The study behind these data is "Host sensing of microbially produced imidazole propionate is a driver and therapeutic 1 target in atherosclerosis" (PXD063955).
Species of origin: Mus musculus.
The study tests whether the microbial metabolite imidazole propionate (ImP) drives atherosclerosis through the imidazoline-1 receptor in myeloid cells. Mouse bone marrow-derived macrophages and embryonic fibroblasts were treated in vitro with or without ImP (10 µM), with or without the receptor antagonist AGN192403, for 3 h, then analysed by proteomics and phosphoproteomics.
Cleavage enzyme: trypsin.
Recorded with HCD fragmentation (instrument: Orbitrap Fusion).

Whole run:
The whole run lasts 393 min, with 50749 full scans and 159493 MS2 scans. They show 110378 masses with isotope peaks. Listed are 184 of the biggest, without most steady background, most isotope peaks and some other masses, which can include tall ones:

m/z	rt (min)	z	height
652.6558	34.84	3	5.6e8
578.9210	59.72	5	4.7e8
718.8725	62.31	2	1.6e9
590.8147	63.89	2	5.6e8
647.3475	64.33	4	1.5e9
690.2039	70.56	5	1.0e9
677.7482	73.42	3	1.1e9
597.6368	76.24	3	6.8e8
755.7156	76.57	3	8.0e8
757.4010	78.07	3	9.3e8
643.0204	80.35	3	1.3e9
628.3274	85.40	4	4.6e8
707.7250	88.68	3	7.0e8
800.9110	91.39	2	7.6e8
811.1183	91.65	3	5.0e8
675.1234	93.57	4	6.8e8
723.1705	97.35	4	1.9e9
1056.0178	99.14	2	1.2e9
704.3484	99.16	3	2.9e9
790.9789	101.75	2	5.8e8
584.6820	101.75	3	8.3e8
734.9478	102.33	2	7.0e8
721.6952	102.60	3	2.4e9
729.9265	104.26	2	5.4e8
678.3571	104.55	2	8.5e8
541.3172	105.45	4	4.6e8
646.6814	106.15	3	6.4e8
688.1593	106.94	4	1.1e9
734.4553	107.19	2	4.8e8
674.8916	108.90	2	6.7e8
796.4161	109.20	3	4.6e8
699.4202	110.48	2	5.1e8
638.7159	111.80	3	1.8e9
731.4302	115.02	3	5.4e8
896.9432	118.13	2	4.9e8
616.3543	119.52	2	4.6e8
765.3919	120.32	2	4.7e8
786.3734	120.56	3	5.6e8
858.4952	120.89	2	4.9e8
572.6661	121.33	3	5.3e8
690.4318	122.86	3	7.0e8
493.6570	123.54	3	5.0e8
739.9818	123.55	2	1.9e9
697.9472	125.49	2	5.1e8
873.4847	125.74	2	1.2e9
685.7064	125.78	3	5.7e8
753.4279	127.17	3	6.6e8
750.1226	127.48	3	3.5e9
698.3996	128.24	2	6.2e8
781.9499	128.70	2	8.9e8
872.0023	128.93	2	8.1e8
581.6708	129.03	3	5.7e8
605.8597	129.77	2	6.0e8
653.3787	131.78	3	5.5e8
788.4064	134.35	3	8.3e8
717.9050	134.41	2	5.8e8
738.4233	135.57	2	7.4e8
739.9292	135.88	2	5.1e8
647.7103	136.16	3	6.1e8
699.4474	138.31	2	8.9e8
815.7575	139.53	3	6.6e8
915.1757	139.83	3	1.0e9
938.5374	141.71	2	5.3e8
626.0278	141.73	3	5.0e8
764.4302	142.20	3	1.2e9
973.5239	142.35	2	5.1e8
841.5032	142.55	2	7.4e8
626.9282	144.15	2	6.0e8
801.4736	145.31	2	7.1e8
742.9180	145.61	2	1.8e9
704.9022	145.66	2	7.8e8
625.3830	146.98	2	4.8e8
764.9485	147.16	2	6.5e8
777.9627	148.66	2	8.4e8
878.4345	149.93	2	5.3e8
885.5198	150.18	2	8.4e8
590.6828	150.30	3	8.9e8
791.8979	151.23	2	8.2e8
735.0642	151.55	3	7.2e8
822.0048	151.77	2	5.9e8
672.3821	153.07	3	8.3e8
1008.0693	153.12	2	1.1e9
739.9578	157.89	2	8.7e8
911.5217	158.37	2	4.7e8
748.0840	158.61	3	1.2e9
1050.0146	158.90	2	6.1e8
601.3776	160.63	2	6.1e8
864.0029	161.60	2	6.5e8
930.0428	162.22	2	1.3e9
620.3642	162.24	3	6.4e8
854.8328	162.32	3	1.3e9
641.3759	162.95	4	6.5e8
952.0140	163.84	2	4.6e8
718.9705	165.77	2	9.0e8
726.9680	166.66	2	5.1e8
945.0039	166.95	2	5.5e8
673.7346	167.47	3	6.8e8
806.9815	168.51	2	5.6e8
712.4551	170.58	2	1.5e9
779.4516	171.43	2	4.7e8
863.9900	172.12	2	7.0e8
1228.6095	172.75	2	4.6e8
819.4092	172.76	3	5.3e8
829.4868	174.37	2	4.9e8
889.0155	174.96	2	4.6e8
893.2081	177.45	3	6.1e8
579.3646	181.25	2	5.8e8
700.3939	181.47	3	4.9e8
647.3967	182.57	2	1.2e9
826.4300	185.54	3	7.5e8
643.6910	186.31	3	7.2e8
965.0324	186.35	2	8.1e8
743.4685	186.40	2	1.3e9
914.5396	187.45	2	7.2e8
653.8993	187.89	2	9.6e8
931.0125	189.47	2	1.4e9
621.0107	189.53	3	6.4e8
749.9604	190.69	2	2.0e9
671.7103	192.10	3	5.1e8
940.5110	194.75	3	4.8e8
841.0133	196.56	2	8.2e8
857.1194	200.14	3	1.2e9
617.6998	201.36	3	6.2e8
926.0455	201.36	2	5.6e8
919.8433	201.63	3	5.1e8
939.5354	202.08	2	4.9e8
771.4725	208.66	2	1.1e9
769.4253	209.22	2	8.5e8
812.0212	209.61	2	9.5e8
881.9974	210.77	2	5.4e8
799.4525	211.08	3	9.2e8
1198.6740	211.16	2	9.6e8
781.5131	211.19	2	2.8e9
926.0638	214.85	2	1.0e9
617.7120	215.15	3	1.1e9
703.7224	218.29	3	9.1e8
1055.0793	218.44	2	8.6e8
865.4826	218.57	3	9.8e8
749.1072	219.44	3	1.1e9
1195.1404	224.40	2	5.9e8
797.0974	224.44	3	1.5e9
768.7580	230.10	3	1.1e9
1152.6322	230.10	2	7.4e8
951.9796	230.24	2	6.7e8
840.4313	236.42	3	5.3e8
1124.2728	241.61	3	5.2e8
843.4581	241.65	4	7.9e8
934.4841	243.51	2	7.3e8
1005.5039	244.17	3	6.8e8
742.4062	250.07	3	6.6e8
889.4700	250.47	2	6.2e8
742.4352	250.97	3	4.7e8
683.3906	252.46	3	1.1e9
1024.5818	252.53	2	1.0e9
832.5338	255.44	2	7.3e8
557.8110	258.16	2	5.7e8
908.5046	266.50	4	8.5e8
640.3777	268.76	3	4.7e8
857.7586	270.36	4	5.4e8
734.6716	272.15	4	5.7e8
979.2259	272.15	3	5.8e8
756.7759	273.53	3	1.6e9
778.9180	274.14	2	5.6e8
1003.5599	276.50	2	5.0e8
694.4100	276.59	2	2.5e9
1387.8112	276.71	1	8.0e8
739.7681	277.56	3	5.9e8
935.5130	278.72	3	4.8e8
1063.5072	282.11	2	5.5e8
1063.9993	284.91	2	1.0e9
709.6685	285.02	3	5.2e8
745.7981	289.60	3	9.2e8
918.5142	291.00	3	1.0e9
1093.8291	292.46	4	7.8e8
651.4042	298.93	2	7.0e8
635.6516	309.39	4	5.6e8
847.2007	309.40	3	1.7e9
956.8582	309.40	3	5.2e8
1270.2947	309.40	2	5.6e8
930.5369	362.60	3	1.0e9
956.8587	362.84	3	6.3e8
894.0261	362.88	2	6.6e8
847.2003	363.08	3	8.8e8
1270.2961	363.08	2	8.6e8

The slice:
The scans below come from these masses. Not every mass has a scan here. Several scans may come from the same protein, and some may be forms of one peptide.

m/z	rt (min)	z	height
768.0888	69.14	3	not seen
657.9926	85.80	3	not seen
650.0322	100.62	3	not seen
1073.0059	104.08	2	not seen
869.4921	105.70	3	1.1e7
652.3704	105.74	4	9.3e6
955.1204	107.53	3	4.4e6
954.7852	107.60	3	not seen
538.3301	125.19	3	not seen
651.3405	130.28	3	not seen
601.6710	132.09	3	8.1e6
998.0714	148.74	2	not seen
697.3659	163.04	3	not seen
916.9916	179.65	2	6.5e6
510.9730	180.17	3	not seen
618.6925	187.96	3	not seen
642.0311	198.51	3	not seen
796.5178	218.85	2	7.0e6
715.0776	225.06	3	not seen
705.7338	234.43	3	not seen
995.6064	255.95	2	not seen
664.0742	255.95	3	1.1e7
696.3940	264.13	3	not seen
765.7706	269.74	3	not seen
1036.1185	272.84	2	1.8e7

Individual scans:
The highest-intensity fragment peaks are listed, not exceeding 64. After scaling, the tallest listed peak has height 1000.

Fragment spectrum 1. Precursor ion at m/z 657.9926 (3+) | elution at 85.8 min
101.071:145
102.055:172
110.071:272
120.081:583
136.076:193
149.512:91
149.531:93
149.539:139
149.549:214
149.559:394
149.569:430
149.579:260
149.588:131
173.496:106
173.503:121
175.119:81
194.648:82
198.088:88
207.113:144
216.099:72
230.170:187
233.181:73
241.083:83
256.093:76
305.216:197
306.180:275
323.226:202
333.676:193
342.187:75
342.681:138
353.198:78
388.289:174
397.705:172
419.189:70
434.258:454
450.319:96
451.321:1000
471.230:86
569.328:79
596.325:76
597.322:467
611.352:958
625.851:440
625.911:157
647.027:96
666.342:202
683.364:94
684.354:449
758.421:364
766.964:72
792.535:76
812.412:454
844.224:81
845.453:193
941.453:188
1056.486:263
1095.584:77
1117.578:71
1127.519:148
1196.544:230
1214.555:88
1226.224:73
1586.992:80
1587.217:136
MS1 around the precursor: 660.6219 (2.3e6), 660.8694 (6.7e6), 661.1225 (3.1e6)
Possible sequences:
1) (tmtpro)-EYSQEDASFC(cam)K(tmtpro), probability 99%
From: Fanconi anemia group I protein homolog (Fanci, Q8K368)
Explained peaks: Q immonium 101.071; E immonium 102.055; F immonium 120.081; Y immonium 136.076; int SQ-H2O 198.088; int SQ 216.099; cleaved tag 305.216; y2^2 306.180; b1 434.258; y1 451.321; a2 569.328; b2 597.322; y2 611.352; b3-H2O 666.342; b3 684.354; y3 758.421; b4 812.412; y4 845.453; b5 941.453; b6 1056.486; b7 1127.519; b8-H2O 1196.544; b8 1214.555

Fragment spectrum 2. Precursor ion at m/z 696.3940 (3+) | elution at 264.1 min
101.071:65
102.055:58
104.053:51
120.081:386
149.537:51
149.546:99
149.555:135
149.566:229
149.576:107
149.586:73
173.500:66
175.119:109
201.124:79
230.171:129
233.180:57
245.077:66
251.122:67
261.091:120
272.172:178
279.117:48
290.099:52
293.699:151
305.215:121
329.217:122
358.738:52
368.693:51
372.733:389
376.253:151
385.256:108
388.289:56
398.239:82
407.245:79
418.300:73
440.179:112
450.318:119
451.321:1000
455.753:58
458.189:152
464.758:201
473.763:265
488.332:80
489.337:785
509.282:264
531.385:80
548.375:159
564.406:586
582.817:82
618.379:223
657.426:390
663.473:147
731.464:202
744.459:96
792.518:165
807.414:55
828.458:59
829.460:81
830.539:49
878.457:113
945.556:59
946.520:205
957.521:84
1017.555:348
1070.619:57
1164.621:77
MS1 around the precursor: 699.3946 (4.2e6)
Possible sequences:
1) (tmtpro)-ALPASSDAFMEVLK(tmtpro), probability 99%
From: Kinetochore-associated protein 1 (Kntc1, Q8C3Y4)
Explained peaks: E immonium 102.055; M immonium 104.053; F immonium 120.081; int FM-CO 251.122; int ME 261.091; int FM 279.117; int SSD 290.099; cleaved tag 305.215; b1 376.253; y1 451.321; int PASSD 458.189; b2 489.337; y2 564.406; b4 657.426; y3 663.473; b5 744.459; y4 792.518; b7 946.520; b8 1017.555; y6 1070.619; b9 1164.621

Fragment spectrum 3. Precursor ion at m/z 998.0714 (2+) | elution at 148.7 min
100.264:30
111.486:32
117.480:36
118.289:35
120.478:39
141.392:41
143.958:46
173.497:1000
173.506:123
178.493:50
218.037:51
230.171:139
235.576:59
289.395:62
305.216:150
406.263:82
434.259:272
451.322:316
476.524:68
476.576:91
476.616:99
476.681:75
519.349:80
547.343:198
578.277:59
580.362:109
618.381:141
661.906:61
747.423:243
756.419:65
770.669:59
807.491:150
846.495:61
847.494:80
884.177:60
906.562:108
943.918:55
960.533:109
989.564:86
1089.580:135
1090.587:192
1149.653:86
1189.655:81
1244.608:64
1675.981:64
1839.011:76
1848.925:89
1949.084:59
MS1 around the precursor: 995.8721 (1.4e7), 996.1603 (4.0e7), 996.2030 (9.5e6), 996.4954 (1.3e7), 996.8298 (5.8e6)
Possible sequences:
1) (tmtpro)-EIAEVNEVNLEK(tmtpro), probability 99%
From: Kinetochore-associated protein 1 (Kntc1, Q8C3Y4)
Explained peaks: cleaved tag 305.216; a1 406.263; b1 434.259; y1 451.322; a2 519.349; b2 547.343; y2 580.362; b3 618.381; b4 747.423; y4 807.491; b5 846.495; y5 906.562; b6 960.533; p-NH3^2 989.564; b7 1089.580; y7 1149.653

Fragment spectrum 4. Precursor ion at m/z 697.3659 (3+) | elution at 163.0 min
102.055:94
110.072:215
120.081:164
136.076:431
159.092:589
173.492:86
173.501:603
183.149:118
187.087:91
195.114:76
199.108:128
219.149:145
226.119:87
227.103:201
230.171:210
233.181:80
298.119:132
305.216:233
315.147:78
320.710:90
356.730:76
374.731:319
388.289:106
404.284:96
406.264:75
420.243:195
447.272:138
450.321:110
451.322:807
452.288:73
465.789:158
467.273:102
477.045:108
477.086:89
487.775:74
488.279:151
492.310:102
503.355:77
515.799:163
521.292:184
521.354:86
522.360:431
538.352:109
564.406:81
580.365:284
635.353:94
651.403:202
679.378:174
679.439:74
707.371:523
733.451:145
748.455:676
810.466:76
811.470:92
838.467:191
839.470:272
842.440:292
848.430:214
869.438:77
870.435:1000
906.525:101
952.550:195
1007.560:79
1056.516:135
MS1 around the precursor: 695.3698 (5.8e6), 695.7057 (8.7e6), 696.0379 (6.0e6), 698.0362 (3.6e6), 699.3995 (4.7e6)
Possible sequences:
1) (tmtpro)-DTWYWQGTPEAK(tmtpro), probability 99%
From: Lysyl oxidase homolog 4 (Loxl4, Q924C6)
Explained peaks: E immonium 102.055; Y immonium 136.076; W immonium 159.092; int TP 199.108; int PE 227.103; cleaved tag 305.216; int WQ 315.147; y4^2 374.731; b1 420.243; y1 451.322; b2 521.292; y2 522.360; y3 651.403; a3 679.378; b3 707.371; y4 748.455; a4 842.440; b4 870.435; y6 906.525; b5 1056.516

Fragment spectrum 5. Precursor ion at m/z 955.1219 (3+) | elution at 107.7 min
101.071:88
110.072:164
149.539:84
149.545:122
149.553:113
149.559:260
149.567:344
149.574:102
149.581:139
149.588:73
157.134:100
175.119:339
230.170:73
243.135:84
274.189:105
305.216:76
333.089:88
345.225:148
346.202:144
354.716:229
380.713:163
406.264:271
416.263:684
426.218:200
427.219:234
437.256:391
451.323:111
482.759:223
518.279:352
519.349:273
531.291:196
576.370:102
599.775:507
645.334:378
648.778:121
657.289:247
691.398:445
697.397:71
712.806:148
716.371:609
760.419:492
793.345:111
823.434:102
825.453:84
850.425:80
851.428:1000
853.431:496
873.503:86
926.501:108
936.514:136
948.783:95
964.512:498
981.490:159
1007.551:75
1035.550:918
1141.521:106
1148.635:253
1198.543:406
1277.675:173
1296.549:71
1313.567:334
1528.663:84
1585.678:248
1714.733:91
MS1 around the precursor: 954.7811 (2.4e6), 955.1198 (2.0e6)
Possible sequences:
1) (tmtpro)-TLGDC(cam)LALEGSQN(deam)GC(cam)QHANDAAVR via the M+1 peak, probability 90%
From: Lysyl oxidase homolog 4 (Loxl4, Q924C6)
Explained peaks: Q immonium 101.071; H immonium 110.072; y1 175.119; int LE 243.135; y2 274.189; cleaved tag 305.216; int GDC(cam) 333.089; y3 345.225; b1 406.264; y4 416.263; y8^2 427.219; b2 519.349; y5 531.291; b3 576.370; y11^2 599.775; y6 645.334; y12-NH3^2 648.778; y12^2 657.289; b4 691.398; y13-NH3^2 712.806; y7 716.371; y15^2 793.345; a5 823.434; b5 851.428; y8 853.431; a6 936.514; p-H2O^3 948.783; b6 964.512; y9 981.490; a7 1007.551; b7 1035.550; y10 1141.521; b8 1148.635; y11 1198.543; b9 1277.675; y12-NH3 1296.549; y12 1313.567; y14 1528.663; y15 1585.678; y16 1714.733

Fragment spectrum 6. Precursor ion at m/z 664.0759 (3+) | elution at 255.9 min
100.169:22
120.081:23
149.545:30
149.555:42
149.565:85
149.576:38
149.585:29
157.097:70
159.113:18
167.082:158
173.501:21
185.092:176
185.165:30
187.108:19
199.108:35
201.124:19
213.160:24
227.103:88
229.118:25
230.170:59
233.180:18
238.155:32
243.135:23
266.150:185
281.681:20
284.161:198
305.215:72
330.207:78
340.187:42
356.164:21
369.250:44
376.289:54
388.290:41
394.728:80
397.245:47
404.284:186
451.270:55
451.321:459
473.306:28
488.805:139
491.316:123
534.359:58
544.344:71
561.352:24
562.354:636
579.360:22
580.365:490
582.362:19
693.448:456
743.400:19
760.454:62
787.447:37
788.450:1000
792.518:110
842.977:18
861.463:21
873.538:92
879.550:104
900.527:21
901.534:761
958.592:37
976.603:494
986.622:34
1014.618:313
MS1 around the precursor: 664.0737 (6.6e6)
Possible sequences:
1) (tmtpro)-VSAPELIPSVLEK(tmtpro), probability 99%
From: Kinetochore-associated protein 1 (Kntc1, Q8C3Y4)
Explained peaks: int PS-CO 157.097; int SV-CO 159.113; int PS-H2O 167.082; int PS 185.092; int VL-CO 185.165; int SV 187.108; int PE-CO 199.108; int VL 213.160; int PE 227.103; int EL 243.135; int PSV-H2O 266.150; y2-H2O^2 281.681; int PSV 284.161; cleaved tag 305.215; int PEL 340.187; a1 376.289; int IPSV 397.245; b1 404.284; y1 451.321; b2-H2O 473.306; y6^2 488.805; b2 491.316; a3 534.359; b3-H2O 544.344; b3 562.354; y2 580.365; y3 693.448; a5 760.454; b5 788.450; y4 792.518; a6 873.538; y5 879.550; b6 901.534; y6-H2O 958.592; y6 976.603; a7 986.622; b7 1014.618

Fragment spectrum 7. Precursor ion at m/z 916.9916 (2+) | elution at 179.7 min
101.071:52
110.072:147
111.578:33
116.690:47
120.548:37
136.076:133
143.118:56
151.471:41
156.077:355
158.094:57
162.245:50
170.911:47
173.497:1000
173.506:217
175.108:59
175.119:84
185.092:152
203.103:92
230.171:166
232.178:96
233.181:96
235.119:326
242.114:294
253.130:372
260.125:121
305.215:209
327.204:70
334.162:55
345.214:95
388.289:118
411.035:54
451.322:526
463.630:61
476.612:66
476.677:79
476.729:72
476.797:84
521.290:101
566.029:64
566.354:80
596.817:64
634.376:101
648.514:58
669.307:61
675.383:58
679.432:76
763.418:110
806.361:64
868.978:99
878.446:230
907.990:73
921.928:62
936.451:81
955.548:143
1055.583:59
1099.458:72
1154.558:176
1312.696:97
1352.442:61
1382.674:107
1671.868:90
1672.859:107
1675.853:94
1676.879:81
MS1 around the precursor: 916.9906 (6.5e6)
Possible sequences:
1) (tmtpro)-SELEDFELDK(tmtpro), probability 99%
From: Fanconi anemia group I protein homolog (Fanci, Q8K368)
Explained peaks: cleaved tag 305.215; y1 451.322; b2 521.290; y2 566.354; b3 634.376; y3 679.432; b4 763.418; b5 878.446; p-H2O^2 907.990; y5 955.548; b7 1154.558; y8 1312.696; b9 1382.674

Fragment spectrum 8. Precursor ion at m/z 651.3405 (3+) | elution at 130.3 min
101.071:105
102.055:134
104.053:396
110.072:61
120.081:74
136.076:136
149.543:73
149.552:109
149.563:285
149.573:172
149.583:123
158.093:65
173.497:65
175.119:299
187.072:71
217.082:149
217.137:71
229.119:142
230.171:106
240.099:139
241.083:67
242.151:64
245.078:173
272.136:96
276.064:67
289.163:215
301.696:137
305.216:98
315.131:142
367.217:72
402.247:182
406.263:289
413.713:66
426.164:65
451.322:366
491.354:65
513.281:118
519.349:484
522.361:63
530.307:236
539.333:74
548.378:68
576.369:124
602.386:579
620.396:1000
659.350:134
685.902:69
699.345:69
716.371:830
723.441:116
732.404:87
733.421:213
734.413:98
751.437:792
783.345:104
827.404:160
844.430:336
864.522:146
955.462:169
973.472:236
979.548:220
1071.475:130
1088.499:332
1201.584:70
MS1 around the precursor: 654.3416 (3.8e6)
Possible sequences:
1) (tmtpro)-TITMLDEQGEQLNR, probability 99%
From: Synaptosomal-associated protein 23 (Snap23, O09044)
Explained peaks: Q immonium 101.071; E immonium 102.055; M immonium 104.053; y1-NH3 158.093; y1 175.119; int GE 187.072; int DE-CO 217.082; int LD 229.119; int QL 242.151; int DE 245.078; y2-NH3 272.136; y2 289.163; cleaved tag 305.216; int EQG 315.131; y3 402.247; b1 406.263; y7-H2O^2 413.713; a2 491.354; y4-NH3 513.281; b2 519.349; y4 530.307; b3-H2O 602.386; b3 620.396; y5 659.350; y6-NH3 699.345; y6 716.371; a4 723.441; b4-H2O 733.421; b4 751.437; y7-NH3 827.404; y7 844.430; b5 864.522; y8-H2O 955.462; y8 973.472; b6 979.548; y9-NH3 1071.475; y9 1088.499; y10 1201.584

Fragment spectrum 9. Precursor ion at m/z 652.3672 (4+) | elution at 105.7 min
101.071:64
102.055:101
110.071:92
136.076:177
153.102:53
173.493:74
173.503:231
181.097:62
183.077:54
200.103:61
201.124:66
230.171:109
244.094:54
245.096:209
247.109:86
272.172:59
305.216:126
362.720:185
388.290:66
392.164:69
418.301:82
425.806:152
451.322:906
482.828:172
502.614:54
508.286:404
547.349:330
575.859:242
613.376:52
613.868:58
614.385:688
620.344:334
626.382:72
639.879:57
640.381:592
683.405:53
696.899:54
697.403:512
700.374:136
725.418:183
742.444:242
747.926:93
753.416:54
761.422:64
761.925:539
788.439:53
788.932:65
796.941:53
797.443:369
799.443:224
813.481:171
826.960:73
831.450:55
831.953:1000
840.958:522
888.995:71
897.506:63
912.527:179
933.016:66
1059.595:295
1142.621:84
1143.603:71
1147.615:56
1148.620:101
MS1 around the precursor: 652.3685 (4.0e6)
Possible sequences:
1) (tmtpro)-LK(tmtpro)NEGENEASLAQYK(tmtpro), probability 90%
From: Small ribosomal subunit protein mS35 (Mrps35, Q8BJZ4)
Explained peaks: Q immonium 101.071; E immonium 102.055; Y immonium 136.076; int AQ 200.103; int SL 201.124; int NE 244.094; cleaved tag 305.216; b1 418.301; b2^2 425.806; y1 451.322; b3^2 482.828; b4^2 547.349; b5^2 575.859; y2 614.385; b6^2 640.381; b7^2 697.403; y3-NH3 725.418; y3 742.444; b8-NH3^2 753.416; b8^2 761.925; b9-H2O^2 788.439; b9-NH3^2 788.932; b9^2 797.443; y4 813.481; b10-H2O^2 831.953; b10^2 840.958; b11-NH3^2 888.995; b11^2 897.506; b12^2 933.016

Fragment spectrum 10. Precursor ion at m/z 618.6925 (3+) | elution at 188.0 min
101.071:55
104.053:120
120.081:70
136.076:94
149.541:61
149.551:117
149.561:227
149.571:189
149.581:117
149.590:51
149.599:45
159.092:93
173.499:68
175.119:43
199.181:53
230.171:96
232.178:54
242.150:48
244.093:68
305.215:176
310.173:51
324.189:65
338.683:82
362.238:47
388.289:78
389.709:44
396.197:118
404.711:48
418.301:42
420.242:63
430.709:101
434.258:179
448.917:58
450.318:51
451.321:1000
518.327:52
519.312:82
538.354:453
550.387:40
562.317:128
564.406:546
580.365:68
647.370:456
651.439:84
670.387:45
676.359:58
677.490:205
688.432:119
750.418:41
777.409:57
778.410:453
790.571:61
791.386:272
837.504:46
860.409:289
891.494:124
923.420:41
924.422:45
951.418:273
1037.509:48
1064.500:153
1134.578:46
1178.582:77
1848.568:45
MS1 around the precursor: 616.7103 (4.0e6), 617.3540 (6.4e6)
Possible sequences:
1) (tmtpro)-EQGGDC(cam)LLLLK(tmtpro), probability 99%
From: Kinetochore-associated protein 1 (Kntc1, Q8C3Y4)
Explained peaks: Q immonium 101.071; cleaved tag 305.215; b1 434.258; y1 451.321; b2 562.317; y2 564.406; b4 676.359; y3 677.490; y4 790.571; b5 791.386; a6 923.420; a6 M+1 924.422; b6 951.418; b7 1064.500
Likely co-fragmented peptide: (tmtpro)-DVQMLQDAISK(tmtpro), 3+, precursor 619.35. Ions: b2 519.312; y2 538.354; b3 647.370; y3 651.439; b4 778.410; y5 837.504; b5 891.494; b7 1134.578

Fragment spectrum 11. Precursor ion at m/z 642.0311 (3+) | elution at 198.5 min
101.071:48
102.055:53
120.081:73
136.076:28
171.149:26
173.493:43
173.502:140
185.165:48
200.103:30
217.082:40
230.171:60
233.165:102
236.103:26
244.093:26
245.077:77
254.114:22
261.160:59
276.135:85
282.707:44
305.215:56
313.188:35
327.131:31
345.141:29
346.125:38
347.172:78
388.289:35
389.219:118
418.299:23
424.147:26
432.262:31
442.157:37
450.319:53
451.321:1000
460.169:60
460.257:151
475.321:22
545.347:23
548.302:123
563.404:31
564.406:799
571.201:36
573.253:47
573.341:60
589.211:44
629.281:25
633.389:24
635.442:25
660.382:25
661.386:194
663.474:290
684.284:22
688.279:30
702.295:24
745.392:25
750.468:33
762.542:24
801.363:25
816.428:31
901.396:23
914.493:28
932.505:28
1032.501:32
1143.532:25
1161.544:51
Possible sequences:
1) (tmtpro)-QDIPSSLEDALK(tmtpro), probability 90%
From: Kinetochore-associated protein 1 (Kntc1, Q8C3Y4)
Explained peaks: Q immonium 101.071; E immonium 102.055; int ED-CO 217.082; int ED 245.077; y2^2 282.707; cleaved tag 305.215; y1 451.321; b2 548.302; y2 564.406; int PSSLED 629.281; a3 633.389; y3 635.442; b3 661.386; y4 750.468; b6-H2O 914.493; b6 932.505

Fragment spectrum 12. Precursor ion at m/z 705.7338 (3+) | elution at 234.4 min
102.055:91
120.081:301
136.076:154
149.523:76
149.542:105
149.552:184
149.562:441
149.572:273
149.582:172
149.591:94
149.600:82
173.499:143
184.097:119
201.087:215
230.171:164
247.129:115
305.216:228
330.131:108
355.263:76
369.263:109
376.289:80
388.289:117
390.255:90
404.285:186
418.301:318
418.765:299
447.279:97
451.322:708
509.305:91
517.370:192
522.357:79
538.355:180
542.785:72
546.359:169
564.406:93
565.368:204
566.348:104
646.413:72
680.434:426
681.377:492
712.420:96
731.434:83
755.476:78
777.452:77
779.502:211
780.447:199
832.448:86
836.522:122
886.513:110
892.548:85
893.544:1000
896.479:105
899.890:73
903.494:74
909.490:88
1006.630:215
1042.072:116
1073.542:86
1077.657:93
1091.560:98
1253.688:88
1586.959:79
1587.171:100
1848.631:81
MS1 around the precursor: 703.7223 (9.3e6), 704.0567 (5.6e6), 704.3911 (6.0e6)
Possible sequences:
1) (tmtpro)-VLYVGGLAEEVDDK(tmtpro), probability 99%
From: Peptidyl-prolyl cis-trans isomerase E (Ppie, Q9QZH3)
Explained peaks: E immonium 102.055; Y immonium 136.076; int AE 201.087; cleaved tag 305.216; int AEE 330.131; a1 376.289; b1 404.285; y1 451.322; b2 517.370; y2 566.348; b3 680.434; y3 681.377; b4 779.502; y4 780.447; b5 836.522; b6 893.544; y5 909.490; b7 1006.630; b8 1077.657; y7-H2O 1091.560

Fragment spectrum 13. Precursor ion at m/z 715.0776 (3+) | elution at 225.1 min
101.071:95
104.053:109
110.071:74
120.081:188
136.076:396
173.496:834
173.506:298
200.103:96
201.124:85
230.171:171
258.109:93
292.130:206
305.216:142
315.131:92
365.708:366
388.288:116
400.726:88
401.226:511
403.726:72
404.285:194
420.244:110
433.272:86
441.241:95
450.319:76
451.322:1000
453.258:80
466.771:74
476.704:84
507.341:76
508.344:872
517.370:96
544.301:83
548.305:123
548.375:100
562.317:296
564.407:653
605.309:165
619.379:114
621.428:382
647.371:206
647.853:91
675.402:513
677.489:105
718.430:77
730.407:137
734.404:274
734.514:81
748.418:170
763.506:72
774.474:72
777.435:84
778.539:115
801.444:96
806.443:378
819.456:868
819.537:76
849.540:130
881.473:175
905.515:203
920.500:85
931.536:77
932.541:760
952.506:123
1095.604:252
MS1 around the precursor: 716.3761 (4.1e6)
Possible sequences:
1) (tmtpro)-ENVTALYQADLLGK(tmtpro), probability 99%
From: Kinetochore-associated protein 1 (Kntc1, Q8C3Y4)
Explained peaks: Q immonium 101.071; Y immonium 136.076; cleaved tag 305.216; int QAD 315.131; y1 451.322; y2 508.344; b2 548.305; a3 619.379; y3 621.428; b3 647.371; b4-H2O 730.407; y4 734.514; b4 748.418; b5-H2O 801.444; b5 819.456; y5 849.540; b6 932.541; b7 1095.604

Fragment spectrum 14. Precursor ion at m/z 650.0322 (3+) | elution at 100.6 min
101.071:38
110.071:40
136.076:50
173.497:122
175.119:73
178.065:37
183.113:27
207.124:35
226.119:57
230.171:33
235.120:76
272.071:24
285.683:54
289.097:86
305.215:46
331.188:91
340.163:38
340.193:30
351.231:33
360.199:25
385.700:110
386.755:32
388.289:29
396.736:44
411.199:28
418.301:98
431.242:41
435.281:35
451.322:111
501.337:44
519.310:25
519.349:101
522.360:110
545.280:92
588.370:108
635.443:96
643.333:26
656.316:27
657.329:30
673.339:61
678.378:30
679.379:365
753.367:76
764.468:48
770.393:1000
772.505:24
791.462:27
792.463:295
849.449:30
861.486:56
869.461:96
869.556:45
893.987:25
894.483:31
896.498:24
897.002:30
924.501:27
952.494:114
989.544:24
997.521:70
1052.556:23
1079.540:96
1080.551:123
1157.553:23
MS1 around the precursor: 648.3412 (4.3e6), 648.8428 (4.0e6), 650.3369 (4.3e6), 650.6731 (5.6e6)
Possible sequences:
1) (tmtpro)-VDC(cam)LGTEPHLAK(tmtpro), probability 90%
From: Lysyl oxidase homolog 4 (Loxl4, Q924C6)
Explained peaks: H immonium 110.071; cleaved tag 305.215; y4^2 386.755; y5^2 435.281; y1 451.322; b2 519.310; y2 522.360; y3 635.443; b9^2 657.329; y4 772.505; b5 849.449; y5 869.556; b7 1079.540
Likely co-fragmented peptide: (tmtpro)-ITC(cam)LC(cam)QVPQNAANR, 3+, precursor 650.34. Ions: y1 175.119; y3 360.199; b2 519.349; y5 545.280; y6 673.339; b3 679.379; y7 770.393; b4 792.463; y8 869.461; b5 952.494; y9 997.521; b6 1080.551; y10 1157.553

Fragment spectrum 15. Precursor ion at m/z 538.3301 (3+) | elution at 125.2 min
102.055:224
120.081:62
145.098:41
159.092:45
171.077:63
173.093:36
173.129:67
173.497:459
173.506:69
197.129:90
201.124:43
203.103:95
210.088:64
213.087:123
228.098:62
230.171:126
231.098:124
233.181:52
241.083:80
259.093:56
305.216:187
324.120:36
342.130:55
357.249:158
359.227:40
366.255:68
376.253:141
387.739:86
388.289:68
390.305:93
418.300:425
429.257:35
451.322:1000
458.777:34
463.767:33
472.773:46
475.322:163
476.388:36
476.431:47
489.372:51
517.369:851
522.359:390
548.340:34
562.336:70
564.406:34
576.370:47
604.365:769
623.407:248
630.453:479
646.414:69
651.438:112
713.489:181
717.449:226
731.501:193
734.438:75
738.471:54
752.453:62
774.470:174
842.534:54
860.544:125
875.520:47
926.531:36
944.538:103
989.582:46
Possible sequences:
1) (tmtpro)-AVEIGTSLSK(tmtpro), probability 99%
From: Fanconi anemia group I protein homolog (Fanci, Q8K368)
Explained peaks: E immonium 102.055; cleaved tag 305.216; b1 376.253; y1 451.322; b2 475.322; a3 576.370; b3 604.365; y3 651.438; b4 717.449; y4 738.471; b5 774.470; b6 875.520; b7-H2O 944.538
Likely co-fragmented peptide: (tmtpro)-LVITEETAK(tmtpro), 3+, precursor 538.00. Ions: b2 517.369; y2 522.359; y3 623.407; b3 630.453; b4 731.501; y4 752.453; b5 860.544; b6 989.582

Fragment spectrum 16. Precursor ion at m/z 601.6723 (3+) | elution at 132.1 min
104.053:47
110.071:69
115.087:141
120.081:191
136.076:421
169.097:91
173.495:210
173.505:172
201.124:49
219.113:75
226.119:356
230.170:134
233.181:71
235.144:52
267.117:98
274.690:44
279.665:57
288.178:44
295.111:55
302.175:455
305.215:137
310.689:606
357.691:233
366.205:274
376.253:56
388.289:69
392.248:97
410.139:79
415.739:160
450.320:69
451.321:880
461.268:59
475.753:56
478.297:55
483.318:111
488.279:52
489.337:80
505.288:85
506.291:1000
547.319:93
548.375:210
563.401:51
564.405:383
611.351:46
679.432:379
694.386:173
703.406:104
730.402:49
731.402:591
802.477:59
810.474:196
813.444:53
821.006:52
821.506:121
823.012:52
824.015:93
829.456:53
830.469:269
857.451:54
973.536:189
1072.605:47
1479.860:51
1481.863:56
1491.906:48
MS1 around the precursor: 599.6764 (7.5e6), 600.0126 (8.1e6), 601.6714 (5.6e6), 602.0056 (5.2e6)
Possible sequences:
1) (tmtpro)-SNPQVYMDIK(tmtpro), probability 99%
From: Peptidyl-prolyl cis-trans isomerase E (Ppie, Q9QZH3)
Explained peaks: M immonium 104.053; Y immonium 136.076; int PQ 226.119; int YM-CO 267.117; int YM 295.111; cleaved tag 305.215; b1 392.248; int YMD 410.139; y1 451.321; a2 478.297; b2-H2O 488.279; b2 506.291; y2 564.405; y3 679.432; a4 703.406; b4 731.402; a5 802.477; y4 810.474; b5-NH3 813.444; b5 830.469; y5 973.536; y6 1072.605

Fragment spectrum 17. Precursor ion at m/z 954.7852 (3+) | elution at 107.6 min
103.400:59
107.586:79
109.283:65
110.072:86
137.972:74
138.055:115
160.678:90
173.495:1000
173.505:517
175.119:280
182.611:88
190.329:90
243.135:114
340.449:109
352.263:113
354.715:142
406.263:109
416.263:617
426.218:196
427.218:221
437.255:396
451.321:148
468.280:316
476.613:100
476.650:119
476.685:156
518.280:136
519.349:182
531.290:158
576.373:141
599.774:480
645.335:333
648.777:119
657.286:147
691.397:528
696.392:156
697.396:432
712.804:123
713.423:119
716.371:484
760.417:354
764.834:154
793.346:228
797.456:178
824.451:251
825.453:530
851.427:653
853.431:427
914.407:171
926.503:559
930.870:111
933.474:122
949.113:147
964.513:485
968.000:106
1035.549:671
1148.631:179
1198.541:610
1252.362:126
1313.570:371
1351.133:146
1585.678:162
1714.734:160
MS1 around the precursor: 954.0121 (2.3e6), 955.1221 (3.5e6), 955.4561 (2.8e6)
Possible sequences:
1) (tmtpro)-TLGDC(cam)LALEGSQN(deam)GC(cam)QHANDAAVR, probability 99%
From: Lysyl oxidase homolog 4 (Loxl4, Q924C6)
Explained peaks: H immonium 110.072; y1 175.119; int LE 243.135; b1 406.263; y4 416.263; y8^2 427.218; b2 519.349; y5 531.290; b3 576.373; y11^2 599.774; y6 645.335; y12-NH3^2 648.777; y12^2 657.286; b4 691.397; y13-NH3^2 712.804; y7 716.371; y14^2 764.834; y15^2 793.346; b5 851.427; y8 853.431; y17^2 914.407; p-NH3^3 949.113; b6 964.513; b7 1035.549; b8 1148.631; y11 1198.541; y12 1313.570; y15 1585.678; y16 1714.734

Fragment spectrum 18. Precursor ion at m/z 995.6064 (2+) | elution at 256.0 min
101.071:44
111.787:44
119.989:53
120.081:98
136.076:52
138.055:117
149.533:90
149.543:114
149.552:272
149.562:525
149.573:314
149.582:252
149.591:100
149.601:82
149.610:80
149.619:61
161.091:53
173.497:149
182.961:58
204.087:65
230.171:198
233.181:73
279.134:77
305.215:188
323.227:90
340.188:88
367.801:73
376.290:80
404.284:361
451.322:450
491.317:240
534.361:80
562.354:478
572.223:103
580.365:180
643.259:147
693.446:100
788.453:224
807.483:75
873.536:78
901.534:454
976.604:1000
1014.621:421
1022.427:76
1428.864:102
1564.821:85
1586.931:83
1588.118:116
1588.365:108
Same neutral mass as scan 6, in a different charge state and at about the same time. Shared peaks include scan 6's b3, b5, b6, b7, y1, y2, y3 and y6.
Possible sequences:
1) (tmtpro)-VSAPELIPSVLEK(tmtpro), probability 99%
From: Kinetochore-associated protein 1 (Kntc1, Q8C3Y4)
Explained peaks: cleaved tag 305.215; int PEL 340.188; a1 376.290; b1 404.284; y1 451.322; b2 491.317; a3 534.361; b3 562.354; y2 580.365; y3 693.446; b5 788.453; a6 873.536; b6 901.534; y6 976.604; b7 1014.621; y10 1428.864; y12 1586.931

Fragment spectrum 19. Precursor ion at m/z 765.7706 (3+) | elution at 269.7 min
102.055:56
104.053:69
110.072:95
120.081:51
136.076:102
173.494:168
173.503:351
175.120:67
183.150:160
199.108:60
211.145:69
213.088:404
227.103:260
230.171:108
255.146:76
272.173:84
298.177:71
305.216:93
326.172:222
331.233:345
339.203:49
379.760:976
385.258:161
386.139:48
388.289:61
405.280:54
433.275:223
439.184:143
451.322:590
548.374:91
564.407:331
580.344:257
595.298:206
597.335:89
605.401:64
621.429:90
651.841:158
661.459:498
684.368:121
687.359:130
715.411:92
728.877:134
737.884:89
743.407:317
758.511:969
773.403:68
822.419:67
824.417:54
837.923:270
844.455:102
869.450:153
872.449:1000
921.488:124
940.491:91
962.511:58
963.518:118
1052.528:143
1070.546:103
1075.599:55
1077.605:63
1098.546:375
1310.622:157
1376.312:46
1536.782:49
Possible sequences:
1) (tmtpro)-QFYEPEPDLLPPLK(tmtpro) via the M+1 peak, probability 99%
From: Fanconi anemia group I protein homolog (Fanci, Q8K368)
Explained peaks: E immonium 102.055; F immonium 120.081; Y immonium 136.076; int LP-CO 183.150; int EP-CO 199.108; int LP 211.145; int PD 213.088; int EP 227.103; cleaved tag 305.216; int PDL 326.172; y3^2 331.233; y4^2 379.760; a1 405.280; b1 433.275; int PEPD 439.184; y1 451.322; y2 564.407; b2 580.344; y3 661.459; a3 715.411; b3 743.407; y4 758.511; a4 844.455; b4 872.449; a6 1070.546; b6 1098.546; b8 1310.622

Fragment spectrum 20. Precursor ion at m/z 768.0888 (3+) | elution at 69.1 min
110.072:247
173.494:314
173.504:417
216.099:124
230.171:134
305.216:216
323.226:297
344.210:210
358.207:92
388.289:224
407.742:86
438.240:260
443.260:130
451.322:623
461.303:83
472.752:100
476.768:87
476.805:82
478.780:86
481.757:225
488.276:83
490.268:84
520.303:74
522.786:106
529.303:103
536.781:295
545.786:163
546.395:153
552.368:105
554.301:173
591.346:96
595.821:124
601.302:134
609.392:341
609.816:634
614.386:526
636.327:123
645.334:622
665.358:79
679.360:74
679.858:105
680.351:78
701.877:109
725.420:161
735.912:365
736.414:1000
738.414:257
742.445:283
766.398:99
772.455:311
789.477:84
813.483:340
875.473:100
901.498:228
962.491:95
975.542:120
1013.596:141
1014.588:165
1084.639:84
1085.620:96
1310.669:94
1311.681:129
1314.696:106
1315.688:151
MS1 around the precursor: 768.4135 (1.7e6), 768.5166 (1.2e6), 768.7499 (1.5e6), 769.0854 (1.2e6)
Against scan 9, the neutral mass is about 304.20 Da lighter. The peaks in common include that scan's y1, y2, y3 and y4. Shifted by that mass, divided by the ion's charge: scan 9's b6^2 to 488.276, b8^2 to 609.816, b9^2 to 645.334.
Possible sequences:
1) LK(tmtpro)NEGENEASLAQYK(tmtpro), probability 99%
From: Small ribosomal subunit protein mS35 (Mrps35, Q8BJZ4)
Explained peaks: cleaved tag 305.216; y1 451.322; b6^2 488.276; b7-NH3^2 536.781; b2 546.395; b8-NH3^2 601.302; b8^2 609.816; y2 614.386; b9-H2O^2 636.327; b9^2 645.334; b10-H2O^2 679.858; y3-NH3 725.420; y3 742.445; b4-NH3 772.455; b4 789.477; y4 813.483; b6 975.542; y6 1013.596; y7 1084.639

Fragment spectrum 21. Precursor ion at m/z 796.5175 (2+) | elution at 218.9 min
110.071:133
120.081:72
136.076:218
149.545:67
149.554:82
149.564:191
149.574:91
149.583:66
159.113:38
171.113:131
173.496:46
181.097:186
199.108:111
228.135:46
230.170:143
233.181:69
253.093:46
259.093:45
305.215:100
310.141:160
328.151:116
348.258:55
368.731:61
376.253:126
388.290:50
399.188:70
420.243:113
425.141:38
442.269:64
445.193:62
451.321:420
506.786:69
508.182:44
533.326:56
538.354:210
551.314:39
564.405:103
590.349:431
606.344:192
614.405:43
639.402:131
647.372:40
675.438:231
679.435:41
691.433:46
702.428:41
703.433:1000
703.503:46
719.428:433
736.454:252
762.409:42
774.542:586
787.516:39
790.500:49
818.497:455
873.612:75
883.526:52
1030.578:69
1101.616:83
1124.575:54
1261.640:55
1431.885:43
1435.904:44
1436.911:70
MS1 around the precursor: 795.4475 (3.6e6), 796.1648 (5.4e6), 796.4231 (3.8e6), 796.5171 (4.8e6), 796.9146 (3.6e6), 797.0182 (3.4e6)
Possible sequences:
1) (tmtpro)-ATELVPLLK(tmtpro), probability 99%
From: Kinetochore-associated protein 1 (Kntc1, Q8C3Y4)
Explained peaks: cleaved tag 305.215; a1 348.258; b1 376.253; y1 451.321; y2 564.405; b3 606.344; a4 691.433; b4 719.428; y4 774.542; p-H2O^2 787.516; a5 790.500; b5 818.497; y5 873.612
Likely co-fragmented peptide: (tmtpro)-DLGLPTEAYISVEEVHDDGTPTSK(tmtpro), 4+, precursor 796.16. Ions: b2 533.326; y2 538.354; b3 590.349; y3 639.402; b4 703.433; y4 736.454; b7 1030.578; b8 1101.616; y8 1124.575; y9 1261.640

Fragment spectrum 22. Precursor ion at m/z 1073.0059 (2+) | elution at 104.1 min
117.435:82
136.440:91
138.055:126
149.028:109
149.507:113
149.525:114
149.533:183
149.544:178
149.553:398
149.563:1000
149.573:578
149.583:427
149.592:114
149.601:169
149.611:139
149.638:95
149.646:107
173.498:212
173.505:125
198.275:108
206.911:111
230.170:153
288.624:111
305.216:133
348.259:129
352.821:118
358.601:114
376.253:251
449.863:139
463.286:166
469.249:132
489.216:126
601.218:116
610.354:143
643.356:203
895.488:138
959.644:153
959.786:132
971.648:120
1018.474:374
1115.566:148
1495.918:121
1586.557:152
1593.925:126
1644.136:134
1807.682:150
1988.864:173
Possible sequences:
1) (tmtpro)-ASFC(cam)LEDTNC(cam)PSGVQR, probability 90%
From: Lysyl oxidase homolog 4 (Loxl4, Q924C6)
Explained peaks: cleaved tag 305.216; a1 348.259; b1 376.253; b2 463.286; b3 610.354; y6 643.356; y9 1018.474

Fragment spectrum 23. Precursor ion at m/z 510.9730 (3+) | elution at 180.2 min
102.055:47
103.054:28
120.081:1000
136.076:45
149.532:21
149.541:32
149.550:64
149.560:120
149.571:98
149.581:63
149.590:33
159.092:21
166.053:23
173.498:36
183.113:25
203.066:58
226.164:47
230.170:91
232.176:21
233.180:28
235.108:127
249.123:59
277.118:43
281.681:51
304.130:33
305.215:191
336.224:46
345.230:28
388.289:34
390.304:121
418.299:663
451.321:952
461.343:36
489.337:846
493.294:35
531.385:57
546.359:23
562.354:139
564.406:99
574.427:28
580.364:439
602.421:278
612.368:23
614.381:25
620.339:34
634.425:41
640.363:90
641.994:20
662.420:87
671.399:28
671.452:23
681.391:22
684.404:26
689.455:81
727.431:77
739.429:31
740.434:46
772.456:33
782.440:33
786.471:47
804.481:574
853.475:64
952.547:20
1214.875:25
Possible sequences:
1) (tmtpro)-LALSDFEK(tmtpro), probability 99%
From: Kinetochore-associated protein 1 (Kntc1, Q8C3Y4)
Explained peaks: E immonium 102.055; F immonium 120.081; int SD 203.066; y1^2 226.164; int FE-CO 249.123; int FE 277.118; y2-H2O^2 281.681; cleaved tag 305.215; a1 390.304; b1 418.299; y1 451.321; a2 461.343; b2 489.337; y2-H2O 562.354; a3 574.427; y2 580.364; b3 602.421; b4 689.455; y3 727.431; b5-H2O 786.471; b5 804.481

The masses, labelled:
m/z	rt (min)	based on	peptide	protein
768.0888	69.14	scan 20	LK(tmtpro)NEGENEASLAQYK(tmtpro)	Mrps35
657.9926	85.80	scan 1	(tmtpro)-EYSQEDASFC(cam)K(tmtpro)	Fanci
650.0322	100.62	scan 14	(tmtpro)-VDC(cam)LGTEPHLAK(tmtpro)	Loxl4
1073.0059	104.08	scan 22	(tmtpro)-ASFC(cam)LEDTNC(cam)PSGVQR	Loxl4
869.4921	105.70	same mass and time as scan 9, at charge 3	(tmtpro)-LK(tmtpro)NEGENEASLAQYK(tmtpro)	Mrps35
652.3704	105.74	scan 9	(tmtpro)-LK(tmtpro)NEGENEASLAQYK(tmtpro)	Mrps35
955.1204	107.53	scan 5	(tmtpro)-TLGDC(cam)LALEGSQN(deam)GC(cam)QHANDAAVR via the M+1 peak	Loxl4
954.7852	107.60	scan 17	(tmtpro)-TLGDC(cam)LALEGSQN(deam)GC(cam)QHANDAAVR	Loxl4
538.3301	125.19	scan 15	(tmtpro)-AVEIGTSLSK(tmtpro)	Fanci
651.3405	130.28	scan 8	(tmtpro)-TITMLDEQGEQLNR	Snap23
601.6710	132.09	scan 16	(tmtpro)-SNPQVYMDIK(tmtpro)	Ppie
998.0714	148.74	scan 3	(tmtpro)-EIAEVNEVNLEK(tmtpro)	Kntc1
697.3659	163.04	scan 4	(tmtpro)-DTWYWQGTPEAK(tmtpro)	Loxl4
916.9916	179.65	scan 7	(tmtpro)-SELEDFELDK(tmtpro)	Fanci
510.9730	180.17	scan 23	(tmtpro)-LALSDFEK(tmtpro)	Kntc1
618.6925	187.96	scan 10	(tmtpro)-EQGGDC(cam)LLLLK(tmtpro)	Kntc1
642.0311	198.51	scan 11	(tmtpro)-QDIPSSLEDALK(tmtpro)	Kntc1
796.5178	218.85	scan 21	(tmtpro)-ATELVPLLK(tmtpro)	Kntc1
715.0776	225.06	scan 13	(tmtpro)-ENVTALYQADLLGK(tmtpro)	Kntc1
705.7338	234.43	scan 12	(tmtpro)-VLYVGGLAEEVDDK(tmtpro)	Ppie
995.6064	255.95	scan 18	(tmtpro)-VSAPELIPSVLEK(tmtpro)	Kntc1
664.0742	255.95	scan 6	(tmtpro)-VSAPELIPSVLEK(tmtpro)	Kntc1
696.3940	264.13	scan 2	(tmtpro)-ALPASSDAFMEVLK(tmtpro)	Kntc1
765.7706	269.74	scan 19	(tmtpro)-QFYEPEPDLLPPLK(tmtpro) via the M+1 peak	Fanci
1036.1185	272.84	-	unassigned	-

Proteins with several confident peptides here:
- Scans 1, 7, 15 and 19: 4 peptides of Fanconi anemia group I protein homolog (Fanci, Q8K368). These scans cover residues 403-412, 632-645, 715-724 and 1012-1022 of its 1330 residues.
- Scans 2, 3, 6, 10, 11, 13, 18, 21 and 23: 8 peptides of Kinetochore-associated protein 1 (Kntc1, Q8C3Y4). These scans cover residues 25-38, 505-518, 706-713, 727-739, 871-882, 906-916, 1497-1505 and 1802-1813 of its 2207 residues.
- Scans 4, 5, 14, 17 and 22: 4 peptides of Lysyl oxidase homolog 4 (Loxl4, Q924C6). These scans cover residues 250-261, 387-410, 478-489 and 640-655 of its 757 residues.
- Scans 12 and 16: 2 peptides of Peptidyl-prolyl cis-trans isomerase E (Ppie, Q9QZH3). These scans cover residues 7-20 and 138-147 of its 301 residues.